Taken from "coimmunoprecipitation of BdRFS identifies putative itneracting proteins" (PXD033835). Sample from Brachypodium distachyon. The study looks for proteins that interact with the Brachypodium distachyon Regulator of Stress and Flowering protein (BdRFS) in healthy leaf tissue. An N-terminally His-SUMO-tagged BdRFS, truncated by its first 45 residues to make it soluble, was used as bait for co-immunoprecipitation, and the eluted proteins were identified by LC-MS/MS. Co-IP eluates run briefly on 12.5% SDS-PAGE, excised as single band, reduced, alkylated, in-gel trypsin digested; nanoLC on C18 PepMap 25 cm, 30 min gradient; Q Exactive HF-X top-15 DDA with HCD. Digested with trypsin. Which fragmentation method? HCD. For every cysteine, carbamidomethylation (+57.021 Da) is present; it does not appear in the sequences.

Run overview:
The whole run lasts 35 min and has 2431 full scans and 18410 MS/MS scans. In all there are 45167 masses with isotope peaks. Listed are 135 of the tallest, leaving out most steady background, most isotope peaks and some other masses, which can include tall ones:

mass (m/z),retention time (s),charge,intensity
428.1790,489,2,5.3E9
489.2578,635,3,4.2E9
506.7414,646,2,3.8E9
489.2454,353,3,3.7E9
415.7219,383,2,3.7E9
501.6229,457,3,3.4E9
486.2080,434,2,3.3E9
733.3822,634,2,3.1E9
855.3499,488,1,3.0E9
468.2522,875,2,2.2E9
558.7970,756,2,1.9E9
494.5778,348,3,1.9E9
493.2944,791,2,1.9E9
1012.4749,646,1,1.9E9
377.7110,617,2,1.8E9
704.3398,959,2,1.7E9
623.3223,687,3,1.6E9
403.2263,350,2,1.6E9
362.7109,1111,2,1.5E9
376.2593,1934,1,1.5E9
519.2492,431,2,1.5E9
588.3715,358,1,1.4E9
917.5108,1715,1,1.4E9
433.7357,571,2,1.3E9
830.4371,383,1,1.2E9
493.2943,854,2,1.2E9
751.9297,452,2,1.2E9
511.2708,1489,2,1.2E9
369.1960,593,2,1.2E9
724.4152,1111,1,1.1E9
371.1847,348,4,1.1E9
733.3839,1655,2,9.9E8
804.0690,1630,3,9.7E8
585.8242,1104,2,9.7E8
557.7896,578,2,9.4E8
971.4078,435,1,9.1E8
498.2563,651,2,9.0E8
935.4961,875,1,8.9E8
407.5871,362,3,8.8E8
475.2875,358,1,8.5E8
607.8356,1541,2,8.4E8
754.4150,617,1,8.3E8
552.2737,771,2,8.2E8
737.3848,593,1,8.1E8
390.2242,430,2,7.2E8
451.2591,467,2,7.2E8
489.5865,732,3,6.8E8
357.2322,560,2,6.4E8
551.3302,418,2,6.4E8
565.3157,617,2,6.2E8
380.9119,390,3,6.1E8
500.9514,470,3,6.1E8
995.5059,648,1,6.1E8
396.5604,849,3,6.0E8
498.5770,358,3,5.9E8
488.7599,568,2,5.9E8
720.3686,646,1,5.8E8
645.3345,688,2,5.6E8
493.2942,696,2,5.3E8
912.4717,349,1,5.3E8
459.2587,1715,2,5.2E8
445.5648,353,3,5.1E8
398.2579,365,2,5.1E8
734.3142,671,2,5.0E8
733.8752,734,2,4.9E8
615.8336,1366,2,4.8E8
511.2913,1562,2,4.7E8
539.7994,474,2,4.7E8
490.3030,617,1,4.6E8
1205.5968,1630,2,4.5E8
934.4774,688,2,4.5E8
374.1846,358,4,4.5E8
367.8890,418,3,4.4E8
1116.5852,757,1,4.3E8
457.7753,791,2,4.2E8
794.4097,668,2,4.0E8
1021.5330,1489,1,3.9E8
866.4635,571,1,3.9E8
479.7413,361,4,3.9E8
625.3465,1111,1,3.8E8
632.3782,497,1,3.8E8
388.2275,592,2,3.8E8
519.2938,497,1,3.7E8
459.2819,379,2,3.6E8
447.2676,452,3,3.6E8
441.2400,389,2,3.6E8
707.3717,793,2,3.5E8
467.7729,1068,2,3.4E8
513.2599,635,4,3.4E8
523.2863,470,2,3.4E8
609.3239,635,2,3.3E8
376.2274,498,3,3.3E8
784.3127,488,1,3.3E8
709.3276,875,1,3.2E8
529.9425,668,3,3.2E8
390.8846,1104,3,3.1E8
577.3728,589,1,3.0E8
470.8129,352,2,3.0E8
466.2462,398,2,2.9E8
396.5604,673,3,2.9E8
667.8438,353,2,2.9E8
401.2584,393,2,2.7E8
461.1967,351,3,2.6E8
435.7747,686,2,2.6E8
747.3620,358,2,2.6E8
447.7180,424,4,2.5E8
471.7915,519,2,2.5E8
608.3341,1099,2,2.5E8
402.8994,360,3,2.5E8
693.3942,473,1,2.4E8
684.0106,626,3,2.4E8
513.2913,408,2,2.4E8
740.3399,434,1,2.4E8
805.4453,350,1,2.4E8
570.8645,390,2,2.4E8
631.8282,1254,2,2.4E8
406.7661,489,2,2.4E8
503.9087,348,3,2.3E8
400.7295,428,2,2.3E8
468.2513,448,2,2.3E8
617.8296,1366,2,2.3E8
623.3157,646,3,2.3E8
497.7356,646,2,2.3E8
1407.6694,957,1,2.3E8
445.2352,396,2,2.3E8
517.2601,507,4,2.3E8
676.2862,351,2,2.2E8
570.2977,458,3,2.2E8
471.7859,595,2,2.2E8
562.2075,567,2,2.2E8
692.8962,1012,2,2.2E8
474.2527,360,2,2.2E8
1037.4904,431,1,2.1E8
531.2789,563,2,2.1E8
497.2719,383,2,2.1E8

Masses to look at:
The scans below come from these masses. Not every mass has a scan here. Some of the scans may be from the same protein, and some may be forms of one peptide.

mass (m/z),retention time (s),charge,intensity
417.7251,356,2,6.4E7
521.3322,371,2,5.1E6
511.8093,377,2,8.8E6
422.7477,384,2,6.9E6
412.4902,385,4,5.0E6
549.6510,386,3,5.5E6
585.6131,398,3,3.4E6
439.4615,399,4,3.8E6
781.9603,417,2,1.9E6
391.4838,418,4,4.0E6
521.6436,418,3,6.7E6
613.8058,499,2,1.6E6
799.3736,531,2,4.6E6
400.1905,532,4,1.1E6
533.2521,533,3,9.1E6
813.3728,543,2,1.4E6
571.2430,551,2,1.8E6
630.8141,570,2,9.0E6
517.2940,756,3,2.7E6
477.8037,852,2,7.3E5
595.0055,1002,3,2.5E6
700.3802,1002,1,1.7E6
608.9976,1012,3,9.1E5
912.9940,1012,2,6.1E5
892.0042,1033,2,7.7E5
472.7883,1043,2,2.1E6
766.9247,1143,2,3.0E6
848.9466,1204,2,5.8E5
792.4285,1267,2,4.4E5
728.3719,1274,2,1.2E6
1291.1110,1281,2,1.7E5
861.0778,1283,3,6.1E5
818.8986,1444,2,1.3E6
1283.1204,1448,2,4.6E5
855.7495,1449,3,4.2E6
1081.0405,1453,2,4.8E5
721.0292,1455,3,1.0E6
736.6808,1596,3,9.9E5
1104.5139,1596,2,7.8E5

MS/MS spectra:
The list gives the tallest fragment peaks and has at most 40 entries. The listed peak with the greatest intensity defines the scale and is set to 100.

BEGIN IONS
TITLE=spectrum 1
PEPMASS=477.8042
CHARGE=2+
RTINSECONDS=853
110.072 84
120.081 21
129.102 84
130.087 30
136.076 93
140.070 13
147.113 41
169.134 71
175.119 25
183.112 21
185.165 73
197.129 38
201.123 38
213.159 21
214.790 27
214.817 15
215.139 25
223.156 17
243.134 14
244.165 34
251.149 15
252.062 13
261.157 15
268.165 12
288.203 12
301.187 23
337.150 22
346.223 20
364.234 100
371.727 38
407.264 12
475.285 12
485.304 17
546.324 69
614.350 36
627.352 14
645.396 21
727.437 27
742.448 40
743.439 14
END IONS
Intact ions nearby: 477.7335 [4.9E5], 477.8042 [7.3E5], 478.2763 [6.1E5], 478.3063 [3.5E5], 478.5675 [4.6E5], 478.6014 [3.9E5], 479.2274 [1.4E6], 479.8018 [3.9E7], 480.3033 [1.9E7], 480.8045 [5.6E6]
Best match: LVPVATLNK, very high
Protein: Tripeptidyl-peptidase 2 (LOC100840642, I1ICD4)
Assignments: 129.10: y1-18, 130.09: y1-17, 147.11: y1, 185.17: a2, 213.16: b2, 261.16: y2, 268.17: internal PVA, 371.73: y7^2+, 475.29: y4, 546.32: y5, 645.40: y6, 742.45: y7

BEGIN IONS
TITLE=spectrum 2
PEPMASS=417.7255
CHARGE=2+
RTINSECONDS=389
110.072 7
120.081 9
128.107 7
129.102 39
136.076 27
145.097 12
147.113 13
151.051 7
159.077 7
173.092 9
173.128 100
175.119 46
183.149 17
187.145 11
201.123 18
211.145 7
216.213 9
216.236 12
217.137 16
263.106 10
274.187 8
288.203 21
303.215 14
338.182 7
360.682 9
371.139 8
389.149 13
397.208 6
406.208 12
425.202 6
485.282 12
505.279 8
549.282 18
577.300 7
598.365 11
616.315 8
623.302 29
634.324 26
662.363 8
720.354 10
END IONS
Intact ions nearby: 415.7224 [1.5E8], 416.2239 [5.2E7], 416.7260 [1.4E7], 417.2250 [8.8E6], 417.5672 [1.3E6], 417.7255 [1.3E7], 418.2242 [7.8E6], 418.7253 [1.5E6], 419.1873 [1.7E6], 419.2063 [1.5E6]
Best match: TVEVCVK, high
Protein: Dehydroascorbate reductase (LOC100823882, I1HMD7)
Assignments: 129.10: y1-18, 147.11: y1, 173.13: a2, 201.12: b2, 371.14: internal EVC-18, 389.15: internal EVC, 406.21: y3, 505.28: y4, 616.32: y5-18, 634.32: y5

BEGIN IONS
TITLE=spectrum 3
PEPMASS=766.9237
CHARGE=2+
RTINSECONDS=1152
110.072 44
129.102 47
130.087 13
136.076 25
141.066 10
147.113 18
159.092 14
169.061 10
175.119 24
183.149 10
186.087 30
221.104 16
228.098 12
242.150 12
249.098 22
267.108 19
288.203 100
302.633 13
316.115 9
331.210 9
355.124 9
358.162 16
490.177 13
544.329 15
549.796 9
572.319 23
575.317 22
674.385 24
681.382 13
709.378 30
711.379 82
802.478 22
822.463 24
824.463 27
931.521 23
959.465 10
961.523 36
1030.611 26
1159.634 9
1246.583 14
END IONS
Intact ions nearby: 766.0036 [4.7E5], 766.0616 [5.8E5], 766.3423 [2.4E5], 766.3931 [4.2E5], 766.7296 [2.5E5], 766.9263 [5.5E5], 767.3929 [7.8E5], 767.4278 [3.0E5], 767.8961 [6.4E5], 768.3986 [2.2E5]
Best match: no reliable match

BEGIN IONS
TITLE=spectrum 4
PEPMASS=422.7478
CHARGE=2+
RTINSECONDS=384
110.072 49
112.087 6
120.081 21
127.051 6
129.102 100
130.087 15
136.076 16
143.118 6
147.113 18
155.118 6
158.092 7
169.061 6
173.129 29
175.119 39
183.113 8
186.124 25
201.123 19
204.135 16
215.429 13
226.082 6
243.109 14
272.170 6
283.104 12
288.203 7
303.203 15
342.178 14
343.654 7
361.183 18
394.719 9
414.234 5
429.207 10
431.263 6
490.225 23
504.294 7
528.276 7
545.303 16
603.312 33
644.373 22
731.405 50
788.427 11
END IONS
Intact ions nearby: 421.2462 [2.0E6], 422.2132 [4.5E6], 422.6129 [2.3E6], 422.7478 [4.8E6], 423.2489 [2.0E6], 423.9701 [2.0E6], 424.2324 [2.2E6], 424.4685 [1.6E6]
Best match: ISVNQVGK, very high
Protein: Tripeptidyl-peptidase 2 (LOC100840642, I1ICD4)
Assignments: 129.10: y1-18, 130.09: y1-17, 147.11: y1, 173.13: a2, 183.11: b2-18, 186.12: y2-18, 201.12: b2, 204.14: y2, 303.20: y3, 342.18: internal VNQ, 414.23: b4, 429.21: internal SVNQ, 431.26: y4, 528.28: y5-17, 545.30: y5, 644.37: y6, 731.41: y7

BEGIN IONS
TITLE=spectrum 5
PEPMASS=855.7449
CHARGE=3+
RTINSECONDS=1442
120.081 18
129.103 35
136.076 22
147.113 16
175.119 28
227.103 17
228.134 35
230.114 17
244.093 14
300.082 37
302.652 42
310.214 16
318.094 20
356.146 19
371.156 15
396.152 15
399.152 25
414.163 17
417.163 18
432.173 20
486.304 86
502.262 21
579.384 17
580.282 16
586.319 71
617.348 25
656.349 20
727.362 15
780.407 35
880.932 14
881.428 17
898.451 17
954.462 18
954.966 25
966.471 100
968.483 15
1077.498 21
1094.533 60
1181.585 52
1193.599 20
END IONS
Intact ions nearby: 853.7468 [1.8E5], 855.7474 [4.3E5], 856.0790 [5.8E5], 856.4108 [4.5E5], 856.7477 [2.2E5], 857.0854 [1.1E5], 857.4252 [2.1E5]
Best match: AGDSTPEELATATQVQGEYMPITR, high
Protein: 60S ribosomal protein L13 (LOC100825017, I1HWE1)
Assignments: 136.08: imm. Y, 175.12: y1, 227.10: internal PE, 228.13: internal QV, 230.11: internal TQ, 244.09: b3, 356.15: internal PEE, 414.16: b5-18, 432.17: b5, 486.30: y4, 617.35: y5, 780.41: y6, 966.47: y8, 1077.50: y9-17, 1094.53: y9, 1193.60: y10

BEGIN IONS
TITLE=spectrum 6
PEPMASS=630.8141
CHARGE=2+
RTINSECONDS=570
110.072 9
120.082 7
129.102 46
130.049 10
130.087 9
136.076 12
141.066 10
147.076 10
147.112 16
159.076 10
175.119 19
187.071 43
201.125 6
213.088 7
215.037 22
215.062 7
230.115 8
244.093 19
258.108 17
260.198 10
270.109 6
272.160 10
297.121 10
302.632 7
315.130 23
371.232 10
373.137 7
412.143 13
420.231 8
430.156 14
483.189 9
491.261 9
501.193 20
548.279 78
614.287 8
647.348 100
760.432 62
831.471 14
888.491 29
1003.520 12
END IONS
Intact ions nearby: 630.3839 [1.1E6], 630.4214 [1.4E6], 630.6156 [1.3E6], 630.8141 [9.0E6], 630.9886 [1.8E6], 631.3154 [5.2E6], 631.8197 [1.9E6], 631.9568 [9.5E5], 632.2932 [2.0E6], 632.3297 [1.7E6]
Best match: ADADGAIVGASGTR, very high
Protein: Tripeptidyl-peptidase 2 (LOC100840642, I1ICD4)
Assignments: 159.08: a2, 175.12: y1, 187.07: b2, 230.12: a3, 244.09: internal ADG, 258.11: b3, 315.13: internal ADGA, 373.14: b4, 412.14: b5-18, 430.16: b5, 483.19: b6-18, 491.26: y5, 501.19: b6, 548.28: y6, 614.29: b7, 647.35: y7, 760.43: y8, 831.47: y9, 888.49: y10, 1003.52: y11

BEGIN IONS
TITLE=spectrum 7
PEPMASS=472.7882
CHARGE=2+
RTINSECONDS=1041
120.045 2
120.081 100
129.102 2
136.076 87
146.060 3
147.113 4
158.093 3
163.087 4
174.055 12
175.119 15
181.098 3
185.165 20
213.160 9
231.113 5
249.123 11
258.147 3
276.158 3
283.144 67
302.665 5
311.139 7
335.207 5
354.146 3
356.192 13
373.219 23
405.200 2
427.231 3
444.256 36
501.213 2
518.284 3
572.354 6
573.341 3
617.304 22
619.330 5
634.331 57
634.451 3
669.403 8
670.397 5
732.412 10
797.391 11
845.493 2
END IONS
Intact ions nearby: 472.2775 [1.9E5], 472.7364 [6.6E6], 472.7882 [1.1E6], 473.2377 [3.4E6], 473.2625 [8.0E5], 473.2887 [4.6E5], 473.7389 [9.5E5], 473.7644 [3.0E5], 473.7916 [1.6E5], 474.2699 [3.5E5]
Best match: VLLTIEEK, low; or VLLTLEEK, low
Protein: Dehydroascorbate reductase (LOC100823882, I1HMD7)
Assignments (first sequence): 129.10: y1-18, 147.11: y1, 185.17: a2, 213.16: b2, 258.15: y2-18, 276.16: y2, 405.20: y3, 518.28: y4, 619.33: y5, 732.41: y6, 845.49: y7

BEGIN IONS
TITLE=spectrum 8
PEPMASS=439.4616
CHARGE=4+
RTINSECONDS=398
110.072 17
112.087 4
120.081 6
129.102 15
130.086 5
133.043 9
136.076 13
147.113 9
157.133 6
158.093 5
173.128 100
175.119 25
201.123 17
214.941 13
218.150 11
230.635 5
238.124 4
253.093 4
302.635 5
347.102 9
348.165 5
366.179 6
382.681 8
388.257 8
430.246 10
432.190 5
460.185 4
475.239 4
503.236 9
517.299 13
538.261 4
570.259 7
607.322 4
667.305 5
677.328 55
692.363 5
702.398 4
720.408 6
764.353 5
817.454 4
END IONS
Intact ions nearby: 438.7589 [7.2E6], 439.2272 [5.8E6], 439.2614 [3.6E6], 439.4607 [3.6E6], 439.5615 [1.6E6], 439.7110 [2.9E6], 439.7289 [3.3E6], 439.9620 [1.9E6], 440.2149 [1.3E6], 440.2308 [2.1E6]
Best match: HDLHISAYGEGN(+0.98)ERR, moderate
Protein: Glutamine synthetase (LOC100842712, I1J2T4), if the peptide is right
Assignments: 110.07: imm. H, 112.09: imm. R-17, 136.08: imm. Y, 158.09: y1-17, 175.12: y1, 230.64: y3^2+, 253.09: b2, 348.17: b3-18, 366.18: b3, 475.24: a4, 503.24: b4, 570.26: y10^2+

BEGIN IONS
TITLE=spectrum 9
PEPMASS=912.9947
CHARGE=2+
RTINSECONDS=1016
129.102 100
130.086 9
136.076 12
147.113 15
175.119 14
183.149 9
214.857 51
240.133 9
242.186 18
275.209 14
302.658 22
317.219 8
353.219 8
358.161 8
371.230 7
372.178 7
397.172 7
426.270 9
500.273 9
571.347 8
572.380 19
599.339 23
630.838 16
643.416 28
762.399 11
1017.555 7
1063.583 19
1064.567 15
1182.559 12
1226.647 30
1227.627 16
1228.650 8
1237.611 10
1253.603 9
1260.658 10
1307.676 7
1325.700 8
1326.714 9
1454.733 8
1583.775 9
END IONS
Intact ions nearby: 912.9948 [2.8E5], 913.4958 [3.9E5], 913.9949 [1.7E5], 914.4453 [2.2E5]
Best match: KLEEVYGTFDAPSLKK, very high
Protein: Large ribosomal subunit protein uL4 C-terminal domain-containing protein (LOC100835137, I1H339)
Assignments: 129.10: y1-18, 130.09: y1-17, 136.08: imm. Y, 147.11: y1, 242.19: b2, 275.21: y2, 353.22: b3-18, 358.16: internal EEV, 371.23: b3, 372.18: internal LEE, 426.27: internal PSLK, 500.27: b4, 571.35: a5, 572.38: y5, 599.34: b5, 643.42: y6, 762.40: b6, 1063.58: y10, 1182.56: b10, 1226.65: y11, 1253.60: b11, 1307.68: y12-18, 1325.70: y12, 1326.71: y12 isotope, 1454.73: y13, 1583.78: y14

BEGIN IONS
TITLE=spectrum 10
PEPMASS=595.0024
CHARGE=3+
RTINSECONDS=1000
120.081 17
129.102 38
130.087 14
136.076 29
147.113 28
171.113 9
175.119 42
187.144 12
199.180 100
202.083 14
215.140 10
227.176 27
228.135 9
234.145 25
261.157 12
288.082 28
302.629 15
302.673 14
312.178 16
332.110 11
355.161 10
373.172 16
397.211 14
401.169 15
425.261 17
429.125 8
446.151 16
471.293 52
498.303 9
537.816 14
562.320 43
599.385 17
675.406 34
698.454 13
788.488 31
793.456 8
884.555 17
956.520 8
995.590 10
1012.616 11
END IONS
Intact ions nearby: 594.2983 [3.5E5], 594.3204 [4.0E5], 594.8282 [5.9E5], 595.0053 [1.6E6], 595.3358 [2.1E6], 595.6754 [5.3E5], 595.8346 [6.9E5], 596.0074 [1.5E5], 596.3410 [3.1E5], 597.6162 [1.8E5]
Best match: IINSDEVQSVVKPINK, low; or LINSDEVQSVVKPINK, low
Protein: Large ribosomal subunit protein uL4 C-terminal domain-containing protein (LOC100835137, I1H339)
Assignments (first sequence): 129.10: y1-18, 130.09: y1-17, 147.11: y1, 199.18: a2, 227.18: b2, 261.16: y2, 332.11: internal SDE, 446.15: internal NSDE, 471.29: y4, 498.30: y9-17^2+, 599.39: y5, 698.45: y6, 884.56: y8, 995.59: y9-17, 1012.62: y9

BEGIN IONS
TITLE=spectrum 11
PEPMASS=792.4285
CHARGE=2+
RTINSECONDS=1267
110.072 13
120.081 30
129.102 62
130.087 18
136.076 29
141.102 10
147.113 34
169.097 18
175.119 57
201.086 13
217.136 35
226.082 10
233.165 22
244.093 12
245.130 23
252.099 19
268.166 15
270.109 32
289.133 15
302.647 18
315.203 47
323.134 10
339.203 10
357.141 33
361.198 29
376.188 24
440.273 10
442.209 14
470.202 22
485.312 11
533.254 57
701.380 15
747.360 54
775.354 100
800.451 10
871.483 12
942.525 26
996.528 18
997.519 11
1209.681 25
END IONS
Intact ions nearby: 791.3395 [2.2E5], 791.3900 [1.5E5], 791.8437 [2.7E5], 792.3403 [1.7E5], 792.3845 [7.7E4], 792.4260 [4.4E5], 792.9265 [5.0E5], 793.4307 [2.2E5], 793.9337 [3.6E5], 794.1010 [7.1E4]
Best match: FIDLVNEVVDKHR, high
Protein: Tripeptidyl-peptidase 2 (LOC100840642, I1ICD4)
Assignments: 110.07: imm. H, 120.08: imm. F, 175.12: y1, 233.17: a2, 376.19: b3, 440.27: y3, 996.53: y8

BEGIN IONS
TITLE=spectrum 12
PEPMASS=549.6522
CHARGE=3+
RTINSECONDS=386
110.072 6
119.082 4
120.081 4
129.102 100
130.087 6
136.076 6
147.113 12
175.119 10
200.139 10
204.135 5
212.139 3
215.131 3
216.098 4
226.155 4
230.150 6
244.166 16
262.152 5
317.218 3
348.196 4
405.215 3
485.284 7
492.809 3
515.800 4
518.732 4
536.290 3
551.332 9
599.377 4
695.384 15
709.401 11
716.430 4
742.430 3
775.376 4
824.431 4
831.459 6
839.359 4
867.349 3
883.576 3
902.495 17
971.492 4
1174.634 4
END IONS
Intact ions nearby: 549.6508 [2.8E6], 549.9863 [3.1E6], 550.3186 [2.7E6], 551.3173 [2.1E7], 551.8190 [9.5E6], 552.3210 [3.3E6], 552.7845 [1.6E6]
Best match: TKPAKEHLIAGWAPK, high
Protein: Dehydroascorbate reductase (LOC100823882, I1HMD7)
Assignments: 110.07: imm. H, 129.10: y1-18, 130.09: y1-17, 147.11: y1, 212.14: b2-18, 226.16: y2-18, 230.15: b2, 244.17: y2, 709.40: y13^2+, 742.43: y7

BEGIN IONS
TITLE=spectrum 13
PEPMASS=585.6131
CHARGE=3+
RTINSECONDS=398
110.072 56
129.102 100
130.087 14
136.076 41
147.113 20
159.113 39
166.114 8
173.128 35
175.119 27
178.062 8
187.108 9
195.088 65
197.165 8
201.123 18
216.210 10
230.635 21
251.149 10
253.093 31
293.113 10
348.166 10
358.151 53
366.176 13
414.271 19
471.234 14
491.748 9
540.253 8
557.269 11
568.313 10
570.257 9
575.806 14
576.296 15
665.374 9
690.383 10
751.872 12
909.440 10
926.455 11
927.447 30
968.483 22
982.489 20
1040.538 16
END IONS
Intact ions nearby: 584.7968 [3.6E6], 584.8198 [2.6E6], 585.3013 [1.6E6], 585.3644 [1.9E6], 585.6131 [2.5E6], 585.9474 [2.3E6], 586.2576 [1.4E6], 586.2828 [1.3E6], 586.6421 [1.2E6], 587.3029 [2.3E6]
Best match: HDLHISAYGEGN(+0.98)ERR, moderate
Protein: Glutamine synthetase (LOC100842712, I1J2T4), if the peptide is right
Assignments: 110.07: imm. H, 136.08: imm. Y, 166.11: y2^2+, 175.12: y1, 230.64: y3^2+, 253.09: b2, 348.17: b3-18, 366.18: b3, 570.26: y10^2+, 751.87: y13^2+

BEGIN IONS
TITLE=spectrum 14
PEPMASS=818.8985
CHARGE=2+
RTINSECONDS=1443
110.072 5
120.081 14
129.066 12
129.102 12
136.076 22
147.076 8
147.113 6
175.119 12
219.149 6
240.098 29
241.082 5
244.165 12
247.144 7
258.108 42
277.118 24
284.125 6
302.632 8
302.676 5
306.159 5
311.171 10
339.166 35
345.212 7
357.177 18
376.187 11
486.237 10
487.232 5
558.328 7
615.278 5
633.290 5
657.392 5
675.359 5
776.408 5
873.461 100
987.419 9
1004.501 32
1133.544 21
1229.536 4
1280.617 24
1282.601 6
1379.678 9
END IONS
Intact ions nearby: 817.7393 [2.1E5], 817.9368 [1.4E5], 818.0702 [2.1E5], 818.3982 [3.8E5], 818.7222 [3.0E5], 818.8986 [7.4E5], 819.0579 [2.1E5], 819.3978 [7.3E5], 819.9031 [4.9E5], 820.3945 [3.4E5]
Best match: EQVFEMPTGGAAIMR, very high
Protein: Photosystem I reaction center subunit II, chloroplastic (LOC100826210, I1GLW6)
Assignments: 120.08: imm. F, 129.07: internal GA, 175.12: y1, 219.15: internal VF-28, 240.10: b2-18, 241.08: b2-17, 247.14: internal VF, 258.11: b2, 277.12: internal FE, 306.16: y2, 339.17: b3-18, 357.18: b3, 376.19: internal VFE, 486.24: b4-18, 615.28: b5-18, 633.29: b5, 675.36: y7, 776.41: y8, 873.46: y9, 1004.50: y10, 1133.54: y11, 1280.62: y12, 1379.68: y13

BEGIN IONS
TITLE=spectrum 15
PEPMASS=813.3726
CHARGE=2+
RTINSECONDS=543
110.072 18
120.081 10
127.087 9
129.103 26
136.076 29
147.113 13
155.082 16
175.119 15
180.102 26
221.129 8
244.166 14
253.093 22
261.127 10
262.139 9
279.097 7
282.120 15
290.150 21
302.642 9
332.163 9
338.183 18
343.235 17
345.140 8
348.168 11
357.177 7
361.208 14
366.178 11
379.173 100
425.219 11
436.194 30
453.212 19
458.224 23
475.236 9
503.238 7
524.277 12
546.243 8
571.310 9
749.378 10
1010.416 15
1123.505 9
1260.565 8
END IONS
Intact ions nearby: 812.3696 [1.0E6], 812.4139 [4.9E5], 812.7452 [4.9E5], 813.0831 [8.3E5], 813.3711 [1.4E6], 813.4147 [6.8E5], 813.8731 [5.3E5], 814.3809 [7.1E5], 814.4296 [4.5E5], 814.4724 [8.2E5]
Best match: HDLHIS(+27.99)AYGEGNER, very low
Protein: Glutamine synthetase (LOC100842712, I1J2T4), if the peptide is right
Assignments: 110.07: imm. H, 136.08: imm. Y, 175.12: y1, 253.09: b2, 338.18: a3, 348.17: b3-18, 366.18: b3, 503.24: b4, 1010.42: y9, 1123.51: y10, 1260.57: y11

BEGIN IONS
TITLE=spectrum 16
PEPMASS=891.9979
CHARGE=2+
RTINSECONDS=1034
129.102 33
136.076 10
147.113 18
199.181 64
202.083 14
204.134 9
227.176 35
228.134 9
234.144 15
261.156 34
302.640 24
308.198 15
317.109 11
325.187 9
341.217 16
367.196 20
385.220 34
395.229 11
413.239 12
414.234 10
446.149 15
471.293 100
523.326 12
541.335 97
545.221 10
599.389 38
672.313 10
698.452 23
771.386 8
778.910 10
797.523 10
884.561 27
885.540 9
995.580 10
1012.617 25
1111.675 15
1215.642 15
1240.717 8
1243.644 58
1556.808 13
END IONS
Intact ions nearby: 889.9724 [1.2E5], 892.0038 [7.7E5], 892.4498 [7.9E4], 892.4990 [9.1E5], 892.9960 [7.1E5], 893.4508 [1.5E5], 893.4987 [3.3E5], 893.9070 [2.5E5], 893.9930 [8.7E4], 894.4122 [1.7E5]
Best match: IINSDEVQSVVKPINK, low; or LINSDEVQSVVKPINK, low
Protein: Large ribosomal subunit protein uL4 C-terminal domain-containing protein (LOC100835137, I1H339)
Assignments (first sequence): 129.10: y1-18, 147.11: y1, 199.18: a2, 202.08: internal NS, 227.18: b2, 228.13: internal IN, 261.16: y2, 317.11: internal NSD, 325.19: internal PIN, 341.22: b3, 414.23: internal VQSV, 446.15: internal NSDE, 471.29: y4, 599.39: y5, 672.31: b6, 698.45: y6, 771.39: b7, 778.91: y14^2+, 797.52: y7, 884.56: y8, 995.58: y9-17, 1012.62: y9, 1111.68: y10, 1240.72: y11, 1556.81: y14

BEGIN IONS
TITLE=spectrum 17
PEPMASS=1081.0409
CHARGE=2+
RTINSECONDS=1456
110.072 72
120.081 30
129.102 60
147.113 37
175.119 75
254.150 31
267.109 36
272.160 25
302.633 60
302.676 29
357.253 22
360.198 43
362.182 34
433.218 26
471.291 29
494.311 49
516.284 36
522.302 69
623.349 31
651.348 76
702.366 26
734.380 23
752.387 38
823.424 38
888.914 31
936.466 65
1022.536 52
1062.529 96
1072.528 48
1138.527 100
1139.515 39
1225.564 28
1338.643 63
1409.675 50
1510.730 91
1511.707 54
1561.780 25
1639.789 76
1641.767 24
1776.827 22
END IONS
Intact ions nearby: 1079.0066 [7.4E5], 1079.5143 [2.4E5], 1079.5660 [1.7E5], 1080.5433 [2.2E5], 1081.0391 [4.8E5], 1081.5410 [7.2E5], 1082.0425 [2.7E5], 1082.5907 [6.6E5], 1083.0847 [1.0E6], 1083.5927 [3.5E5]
Best match: LTGLHETASISDFSWGVANR, very high
Protein: Glutamine synthetase (LOC100842712, I1J2T4)
Assignments: 110.07: imm. H, 120.08: imm. F, 175.12: y1, 254.15: b3-18, 267.11: internal HE, 272.16: b3, 360.20: y3, 494.31: a5, 516.28: y5, 522.30: b5, 623.35: a6, 651.35: b6, 702.37: y6, 734.38: b7-18, 752.39: b7, 823.42: b8, 888.91: y16^2+, 936.47: y8, 1072.53: p-17^2+, 1138.53: y10, 1338.64: y12, 1409.68: y13, 1510.73: y14, 1639.79: y15, 1776.83: y16

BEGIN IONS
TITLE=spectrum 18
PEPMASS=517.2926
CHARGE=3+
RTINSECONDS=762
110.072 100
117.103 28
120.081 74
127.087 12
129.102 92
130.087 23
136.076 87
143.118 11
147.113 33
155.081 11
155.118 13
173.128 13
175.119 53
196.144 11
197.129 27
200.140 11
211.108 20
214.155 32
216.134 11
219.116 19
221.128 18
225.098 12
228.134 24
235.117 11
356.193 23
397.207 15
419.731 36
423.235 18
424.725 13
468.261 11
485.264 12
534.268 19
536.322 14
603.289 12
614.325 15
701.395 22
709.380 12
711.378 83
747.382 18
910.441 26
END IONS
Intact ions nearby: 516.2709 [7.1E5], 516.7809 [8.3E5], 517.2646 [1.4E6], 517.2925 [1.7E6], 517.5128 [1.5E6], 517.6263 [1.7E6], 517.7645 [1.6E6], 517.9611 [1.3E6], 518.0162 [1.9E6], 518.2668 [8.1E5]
Best match: QLPIHHIPGPEGVR, low
Protein: NAD-dependent epimerase/dehydratase domain-containing protein (LOC100824332, I1IKR6), if the peptide is right
Assignments: 110.07: imm. H, 175.12: y1, 214.16: a2, 356.19: y7^2+, 485.26: internal PIHH, 614.33: y6, 709.38: b6-17, 711.38: y7

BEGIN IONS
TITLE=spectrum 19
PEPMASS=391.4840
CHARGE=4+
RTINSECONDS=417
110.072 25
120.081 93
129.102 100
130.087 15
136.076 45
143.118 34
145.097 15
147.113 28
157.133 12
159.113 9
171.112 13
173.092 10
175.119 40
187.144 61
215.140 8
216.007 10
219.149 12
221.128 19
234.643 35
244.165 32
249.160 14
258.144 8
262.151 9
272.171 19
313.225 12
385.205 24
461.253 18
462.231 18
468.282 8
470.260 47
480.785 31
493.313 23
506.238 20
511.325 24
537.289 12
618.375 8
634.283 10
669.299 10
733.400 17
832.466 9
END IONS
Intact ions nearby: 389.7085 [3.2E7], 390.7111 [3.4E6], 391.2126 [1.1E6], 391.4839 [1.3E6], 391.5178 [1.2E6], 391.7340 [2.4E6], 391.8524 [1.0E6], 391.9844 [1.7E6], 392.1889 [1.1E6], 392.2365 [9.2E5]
Best match: KLAPTIGISVDHRR, high
Protein: 60S ribosomal protein L13 (LOC100825017, I1HWE1)
Assignments: 110.07: imm. H, 175.12: y1, 234.64: y3^2+, 258.14: internal GIS, 313.23: b3, 385.21: y6^2+, 461.25: y8-18^2+, 468.28: y3, 470.26: y8^2+, 493.31: b5-18, 511.33: b5

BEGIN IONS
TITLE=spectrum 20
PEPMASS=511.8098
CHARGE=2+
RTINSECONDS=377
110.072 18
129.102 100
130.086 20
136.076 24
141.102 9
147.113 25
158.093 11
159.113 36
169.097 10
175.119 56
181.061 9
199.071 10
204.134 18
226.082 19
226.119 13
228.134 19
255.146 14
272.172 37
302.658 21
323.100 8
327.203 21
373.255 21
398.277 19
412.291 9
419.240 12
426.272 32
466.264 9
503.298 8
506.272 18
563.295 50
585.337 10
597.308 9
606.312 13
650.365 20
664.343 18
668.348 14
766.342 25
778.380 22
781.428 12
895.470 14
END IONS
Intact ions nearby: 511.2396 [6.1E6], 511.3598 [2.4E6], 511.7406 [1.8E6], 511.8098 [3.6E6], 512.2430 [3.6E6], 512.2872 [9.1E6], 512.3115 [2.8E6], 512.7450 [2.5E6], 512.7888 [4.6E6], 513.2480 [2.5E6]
Best match: APIRPDVVR, high
Protein: a variant or close relative of Large ribosomal subunit protein uL4 C-terminal domain-containing protein (LOC100835137, I1H339)
Assignments: 141.10: a2, 158.09: y1-17, 169.10: b2, 175.12: y1, 373.26: y3, 503.30: p-17^2+, 585.34: y5, 650.37: b6

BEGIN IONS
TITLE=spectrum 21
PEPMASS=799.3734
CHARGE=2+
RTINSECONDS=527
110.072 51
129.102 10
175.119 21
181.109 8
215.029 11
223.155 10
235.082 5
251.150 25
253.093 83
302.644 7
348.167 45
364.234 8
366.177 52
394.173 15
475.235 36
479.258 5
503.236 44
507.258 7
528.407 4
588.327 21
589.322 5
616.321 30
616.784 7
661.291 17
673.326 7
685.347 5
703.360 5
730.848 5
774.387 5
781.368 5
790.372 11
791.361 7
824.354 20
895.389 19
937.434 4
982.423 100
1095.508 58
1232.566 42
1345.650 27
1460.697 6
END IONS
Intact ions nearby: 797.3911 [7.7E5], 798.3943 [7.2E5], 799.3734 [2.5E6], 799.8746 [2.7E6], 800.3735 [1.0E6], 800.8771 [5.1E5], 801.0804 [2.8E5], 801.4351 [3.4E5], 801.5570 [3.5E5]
Best match: HDLHISAYGEGNER, very high
Protein: Glutamine synthetase (LOC100842712, I1J2T4)
Assignments: 110.07: imm. H, 175.12: y1, 223.16: internal LH-28, 235.08: b2-18, 251.15: internal LH, 253.09: b2, 348.17: b3-18, 364.23: internal LHI, 366.18: b3, 503.24: b4, 588.33: a5, 616.32: b5, 616.78: y11^2+, 661.29: y6, 673.33: y12^2+, 685.35: b6-18, 730.85: y13^2+, 774.39: b7, 790.37: p-18^2+, 824.35: y7, 895.39: y8, 982.42: y9, 1095.51: y10, 1232.57: y11, 1345.65: y12

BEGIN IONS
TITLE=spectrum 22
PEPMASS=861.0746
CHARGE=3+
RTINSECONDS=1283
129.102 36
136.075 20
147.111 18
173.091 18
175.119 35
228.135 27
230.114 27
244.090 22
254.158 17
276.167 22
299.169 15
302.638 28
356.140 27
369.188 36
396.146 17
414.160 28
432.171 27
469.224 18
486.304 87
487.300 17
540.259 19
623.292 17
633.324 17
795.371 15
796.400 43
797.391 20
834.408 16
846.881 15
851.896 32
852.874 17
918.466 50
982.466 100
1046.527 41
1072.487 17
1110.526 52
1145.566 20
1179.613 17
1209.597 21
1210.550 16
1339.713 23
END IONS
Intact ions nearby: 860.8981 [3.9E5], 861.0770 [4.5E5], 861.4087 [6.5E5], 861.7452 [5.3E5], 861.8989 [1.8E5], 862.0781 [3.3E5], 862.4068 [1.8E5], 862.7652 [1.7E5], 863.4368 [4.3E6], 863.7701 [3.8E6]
Compared with scan 5, the neutral mass is about 15.99 Da heavier. The peaks in common include scan 5's b3, b5, y1 and y4. Moved by the same mass: that scan's y6 to 796.40, y8 to 982.47, y9 to 1110.53, y10 to 1209.60.
Best match: AGDSTPEELATATQVQGEYM(+15.99)PITR, high
Protein: 60S ribosomal protein L13 (LOC100825017, I1HWE1)
Assignments: 136.08: imm. Y, 173.09: internal AT, 175.12: y1, 228.14: internal QV, 230.11: internal TQ, 244.09: b3, 276.17: y2, 414.16: b5-18, 432.17: b5, 486.30: y4, 796.40: y6, 797.39: y14-17^2+, 918.47: y8-64, 982.47: y8, 1046.53: y9-64, 1072.49: b11, 1110.53: y9, 1209.60: y10

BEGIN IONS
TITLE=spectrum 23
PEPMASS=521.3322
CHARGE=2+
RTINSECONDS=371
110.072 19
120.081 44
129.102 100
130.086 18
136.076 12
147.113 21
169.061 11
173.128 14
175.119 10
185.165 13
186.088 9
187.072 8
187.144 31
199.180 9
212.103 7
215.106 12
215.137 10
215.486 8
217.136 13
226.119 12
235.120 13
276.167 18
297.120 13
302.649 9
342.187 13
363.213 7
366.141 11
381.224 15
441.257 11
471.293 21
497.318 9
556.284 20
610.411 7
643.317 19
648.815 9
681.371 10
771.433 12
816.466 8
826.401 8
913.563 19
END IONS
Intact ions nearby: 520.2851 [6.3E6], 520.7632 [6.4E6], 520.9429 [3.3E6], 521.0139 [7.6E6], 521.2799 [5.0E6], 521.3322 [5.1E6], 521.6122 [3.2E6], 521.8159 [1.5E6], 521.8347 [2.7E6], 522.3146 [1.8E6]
Best match: KGFVLPRPK, very high
Protein: Large ribosomal subunit protein uL4 C-terminal domain-containing protein (LOC100835137, I1H339)
Assignments: 120.08: imm. F, 129.10: y1-18, 130.09: y1-17, 147.11: y1, 497.32: y4, 610.41: y5, 913.56: y8

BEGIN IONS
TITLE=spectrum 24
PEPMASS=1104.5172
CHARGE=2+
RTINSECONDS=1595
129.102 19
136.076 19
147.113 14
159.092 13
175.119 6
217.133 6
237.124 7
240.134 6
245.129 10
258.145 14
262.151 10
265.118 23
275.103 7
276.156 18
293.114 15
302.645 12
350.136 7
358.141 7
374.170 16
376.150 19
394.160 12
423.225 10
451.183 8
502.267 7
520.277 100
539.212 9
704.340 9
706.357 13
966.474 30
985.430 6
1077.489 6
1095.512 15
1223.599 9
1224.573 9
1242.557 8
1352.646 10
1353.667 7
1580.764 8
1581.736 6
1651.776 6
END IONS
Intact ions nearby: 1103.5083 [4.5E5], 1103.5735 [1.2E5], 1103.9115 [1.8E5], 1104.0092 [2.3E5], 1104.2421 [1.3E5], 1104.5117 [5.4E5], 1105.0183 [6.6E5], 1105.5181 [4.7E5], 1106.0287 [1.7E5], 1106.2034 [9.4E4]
Best match: EYTYADLEKEPYWPFEK, very high
Protein: NAD-dependent epimerase/dehydratase domain-containing protein (LOC100824332, I1IKR6)
Assignments: 129.10: y1-18, 136.08: imm. Y, 147.11: y1, 159.09: imm. W, 217.13: internal PF-28, 245.13: internal PF, 258.15: y2-18, 265.12: a2, 275.10: b2-18, 276.16: y2, 293.11: b2, 350.14: internal YAD, 374.17: internal PFE, 376.15: b3-18, 394.16: b3, 423.23: y3, 451.18: internal TYAD, 502.27: y4-18, 520.28: y4, 539.21: b4-18, 706.36: y5, 966.47: y7, 985.43: b8, 1077.49: y8-18, 1095.51: y8, 1223.60: y9, 1242.56: b10, 1352.65: y10, 1580.76: y12, 1651.78: y13

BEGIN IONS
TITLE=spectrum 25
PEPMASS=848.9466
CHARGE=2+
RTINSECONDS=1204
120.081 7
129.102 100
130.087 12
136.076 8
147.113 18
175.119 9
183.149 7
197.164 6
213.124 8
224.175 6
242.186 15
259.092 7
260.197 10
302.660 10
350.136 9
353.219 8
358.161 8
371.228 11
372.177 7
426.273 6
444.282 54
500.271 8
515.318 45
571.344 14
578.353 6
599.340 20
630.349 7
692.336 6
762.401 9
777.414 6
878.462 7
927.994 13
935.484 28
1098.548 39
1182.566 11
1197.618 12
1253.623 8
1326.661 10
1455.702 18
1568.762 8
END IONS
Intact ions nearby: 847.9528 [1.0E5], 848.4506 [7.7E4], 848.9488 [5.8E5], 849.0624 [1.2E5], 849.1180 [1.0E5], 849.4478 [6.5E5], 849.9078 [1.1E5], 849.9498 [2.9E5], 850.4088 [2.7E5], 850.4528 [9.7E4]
Against scan 9, the neutral mass is about 128.10 Da lighter. Shared peaks include that scan's b2, b3, b4, b5, b6, b10 and y1. Shifted by that mass: that scan's y5 to 444.28 (y4 here), y6 to 515.32 (y5 here), y10 to 935.48 (y9 here), y11 to 1098.55 (y10 here), y12 to 1197.62 (y11 here).
Best match: KLEEVYGTFDAPSLK, very high
Protein: Large ribosomal subunit protein uL4 C-terminal domain-containing protein (LOC100835137, I1H339)
Assignments: 120.08: imm. F, 129.10: y1-18, 130.09: y1-17, 136.08: imm. Y, 147.11: y1, 224.18: b2-18, 242.19: b2, 259.09: internal EE, 260.20: y2, 353.22: b3-18, 358.16: internal EEV, 371.23: b3, 372.18: internal LEE, 426.27: y4-18, 444.28: y4, 500.27: b4, 515.32: y5, 571.34: a5, 599.34: b5, 630.35: y6, 762.40: b6, 777.41: y7, 878.46: y8, 935.48: y9, 1098.55: y10, 1182.57: b10, 1197.62: y11, 1326.66: y12, 1455.70: y13

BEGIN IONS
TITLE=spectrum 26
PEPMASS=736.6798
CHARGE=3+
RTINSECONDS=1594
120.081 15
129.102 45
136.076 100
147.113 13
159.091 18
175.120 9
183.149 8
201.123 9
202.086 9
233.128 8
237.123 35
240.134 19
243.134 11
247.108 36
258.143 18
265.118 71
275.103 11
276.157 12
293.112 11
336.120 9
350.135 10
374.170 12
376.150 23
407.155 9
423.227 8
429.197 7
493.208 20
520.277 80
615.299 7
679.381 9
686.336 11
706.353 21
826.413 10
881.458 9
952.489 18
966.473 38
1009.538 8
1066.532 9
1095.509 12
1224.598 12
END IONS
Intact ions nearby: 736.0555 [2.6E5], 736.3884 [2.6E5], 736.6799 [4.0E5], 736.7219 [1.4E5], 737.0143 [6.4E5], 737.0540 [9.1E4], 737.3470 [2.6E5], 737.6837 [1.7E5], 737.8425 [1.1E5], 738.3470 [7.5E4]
Same neutral mass as scan 24, at another charge and at about the same time. The peaks in common include scan 24's b2, y1, y2, y3, y4, y5, y7 and y8.
Best match: EYTYADLEKEPYWPFEK, very high
Protein: NAD-dependent epimerase/dehydratase domain-containing protein (LOC100824332, I1IKR6)
Assignments: 120.08: imm. F, 129.10: y1-18, 136.08: imm. Y, 147.11: y1, 159.09: imm. W, 243.13: internal LE, 258.14: y2-18, 265.12: a2, 275.10: b2-18, 276.16: y2, 293.11: b2, 350.14: internal YAD, 374.17: internal PFE, 376.15: b3-18, 423.23: y3, 429.20: internal ADLE, 520.28: y4, 706.35: y5, 826.41: y13^2+, 966.47: y7, 1095.51: y8

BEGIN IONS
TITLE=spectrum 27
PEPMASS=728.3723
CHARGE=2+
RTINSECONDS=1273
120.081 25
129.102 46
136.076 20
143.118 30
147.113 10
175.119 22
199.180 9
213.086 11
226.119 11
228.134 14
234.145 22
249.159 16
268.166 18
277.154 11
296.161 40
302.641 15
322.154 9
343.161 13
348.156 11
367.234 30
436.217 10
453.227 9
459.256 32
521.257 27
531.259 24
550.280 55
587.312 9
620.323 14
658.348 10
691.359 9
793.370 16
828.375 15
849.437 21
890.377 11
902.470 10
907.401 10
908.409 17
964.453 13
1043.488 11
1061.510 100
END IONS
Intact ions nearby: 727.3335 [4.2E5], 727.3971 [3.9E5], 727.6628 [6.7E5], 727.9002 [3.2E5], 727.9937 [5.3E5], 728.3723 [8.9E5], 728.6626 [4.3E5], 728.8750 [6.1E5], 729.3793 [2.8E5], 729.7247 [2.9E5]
Best match: (-17.03)-QLAVPDGTAVTADSK, very high
Protein: Carrier domain-containing protein (LOC100823600, A0A0Q3IJU7)
Assignments: 129.10: y1-18, 147.11: y1, 234.15: y2, 268.17: a3, 296.16: b3, 521.26: y5, 531.26: y11^2+, 620.32: y6, 691.36: y7, 849.44: y9, 964.45: y10, 1043.49: y11-18, 1061.51: y11

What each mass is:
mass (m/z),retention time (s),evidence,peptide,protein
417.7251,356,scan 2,TVEVCVK,Dehydroascorbate reductase (I1HMD7)
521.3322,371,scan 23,KGFVLPRPK,Large ribosomal subunit protein uL4 C-terminal domain-containing protein (I1H339)
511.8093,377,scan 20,APIRPDVVR,a variant or close relative of Large ribosomal subunit protein uL4 C-terminal domain-containing protein (I1H339)
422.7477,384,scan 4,ISVNQVGK,Tripeptidyl-peptidase 2 (I1ICD4)
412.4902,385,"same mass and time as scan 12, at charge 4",TKPAKEHLIAGWAPK,Dehydroascorbate reductase (I1HMD7)
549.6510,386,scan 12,TKPAKEHLIAGWAPK,Dehydroascorbate reductase (I1HMD7)
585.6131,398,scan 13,HDLHISAYGEGN(+0.98)ERR (uncertain),"Glutamine synthetase (I1J2T4), if the peptide is right"
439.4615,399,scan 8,HDLHISAYGEGN(+0.98)ERR (uncertain),"Glutamine synthetase (I1J2T4), if the peptide is right"
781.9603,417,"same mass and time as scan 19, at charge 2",KLAPTIGISVDHRR,60S ribosomal protein L13 (I1HWE1)
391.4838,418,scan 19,KLAPTIGISVDHRR,60S ribosomal protein L13 (I1HWE1)
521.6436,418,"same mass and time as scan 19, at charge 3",KLAPTIGISVDHRR,60S ribosomal protein L13 (I1HWE1)
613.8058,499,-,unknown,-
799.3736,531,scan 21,HDLHISAYGEGNER,Glutamine synthetase (I1J2T4)
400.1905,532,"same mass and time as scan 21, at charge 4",HDLHISAYGEGNER,Glutamine synthetase (I1J2T4)
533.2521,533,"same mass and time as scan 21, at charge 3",HDLHISAYGEGNER,Glutamine synthetase (I1J2T4)
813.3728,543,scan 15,HDLHIS(+27.99)AYGEGNER (only a guess),"Glutamine synthetase (I1J2T4), if the peptide is right"
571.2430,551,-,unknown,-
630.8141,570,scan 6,ADADGAIVGASGTR,Tripeptidyl-peptidase 2 (I1ICD4)
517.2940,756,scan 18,QLPIHHIPGPEGVR (uncertain),"NAD-dependent epimerase/dehydratase domain-containing protein (I1IKR6), if the peptide is right"
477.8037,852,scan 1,LVPVATLNK,Tripeptidyl-peptidase 2 (I1ICD4)
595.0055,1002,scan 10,IINSDEVQSVVKPINK (I or L uncertain),Large ribosomal subunit protein uL4 C-terminal domain-containing protein (I1H339)
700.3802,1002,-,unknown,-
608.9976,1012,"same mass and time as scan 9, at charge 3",KLEEVYGTFDAPSLKK,Large ribosomal subunit protein uL4 C-terminal domain-containing protein (I1H339)
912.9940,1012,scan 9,KLEEVYGTFDAPSLKK,Large ribosomal subunit protein uL4 C-terminal domain-containing protein (I1H339)
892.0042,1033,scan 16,IINSDEVQSVVKPINK (I or L uncertain),Large ribosomal subunit protein uL4 C-terminal domain-containing protein (I1H339)
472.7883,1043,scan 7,VLLTIEEK (I or L uncertain),Dehydroascorbate reductase (I1HMD7)
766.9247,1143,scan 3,unknown,-
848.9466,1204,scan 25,KLEEVYGTFDAPSLK,Large ribosomal subunit protein uL4 C-terminal domain-containing protein (I1H339)
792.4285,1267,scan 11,FIDLVNEVVDKHR,Tripeptidyl-peptidase 2 (I1ICD4)
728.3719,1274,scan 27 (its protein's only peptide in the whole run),(-17.03)-QLAVPDGTAVTADSK,Carrier domain-containing protein (A0A0Q3IJU7) (rests on one peptide)
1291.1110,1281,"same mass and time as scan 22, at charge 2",AGDSTPEELATATQVQGEYM(+15.99)PITR,60S ribosomal protein L13 (I1HWE1)
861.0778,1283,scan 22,AGDSTPEELATATQVQGEYM(+15.99)PITR,60S ribosomal protein L13 (I1HWE1)
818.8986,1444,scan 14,EQVFEMPTGGAAIMR,"Photosystem I reaction center subunit II, chloroplastic (I1GLW6)"
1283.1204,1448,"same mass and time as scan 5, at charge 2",AGDSTPEELATATQVQGEYMPITR,60S ribosomal protein L13 (I1HWE1)
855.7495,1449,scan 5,AGDSTPEELATATQVQGEYMPITR,60S ribosomal protein L13 (I1HWE1)
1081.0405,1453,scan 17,LTGLHETASISDFSWGVANR,Glutamine synthetase (I1J2T4)
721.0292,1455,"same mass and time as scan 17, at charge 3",LTGLHETASISDFSWGVANR,Glutamine synthetase (I1J2T4)
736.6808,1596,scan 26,EYTYADLEKEPYWPFEK,NAD-dependent epimerase/dehydratase domain-containing protein (I1IKR6)
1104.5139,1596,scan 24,EYTYADLEKEPYWPFEK,NAD-dependent epimerase/dehydratase domain-containing protein (I1IKR6)

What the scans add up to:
- Scans 1, 4, 6 and 11: 4 peptides of Tripeptidyl-peptidase 2 (LOC100840642, I1ICD4). These scans cover residues 162-175, 426-438, 612-619 and 881-889 of its 1356 residues.
- Scans 2, 7 and 12: 3 peptides of Dehydroascorbate reductase (LOC100823882, I1HMD7). These scans cover residues 2-8, 26-33 and 196-210 of its 213 residues.
- Scans 5, 19 and 22: 2 peptides of 60S ribosomal protein L13 (LOC100825017, I1HWE1). These scans cover residues 88-101 and 135-158 of its 208 residues.
- Scans 9, 10, 16, 20, 23 and 25: 5 peptides of Large ribosomal subunit protein uL4 C-terminal domain-containing protein (LOC100835137, I1H339) or of its close relatives.
- Scans 17 and 21: 2 peptides of Glutamine synthetase (LOC100842712, I1J2T4). These scans cover residues 335-348 and 350-369 of its 430 residues. Scans 8, 13 and 15 may belong here too.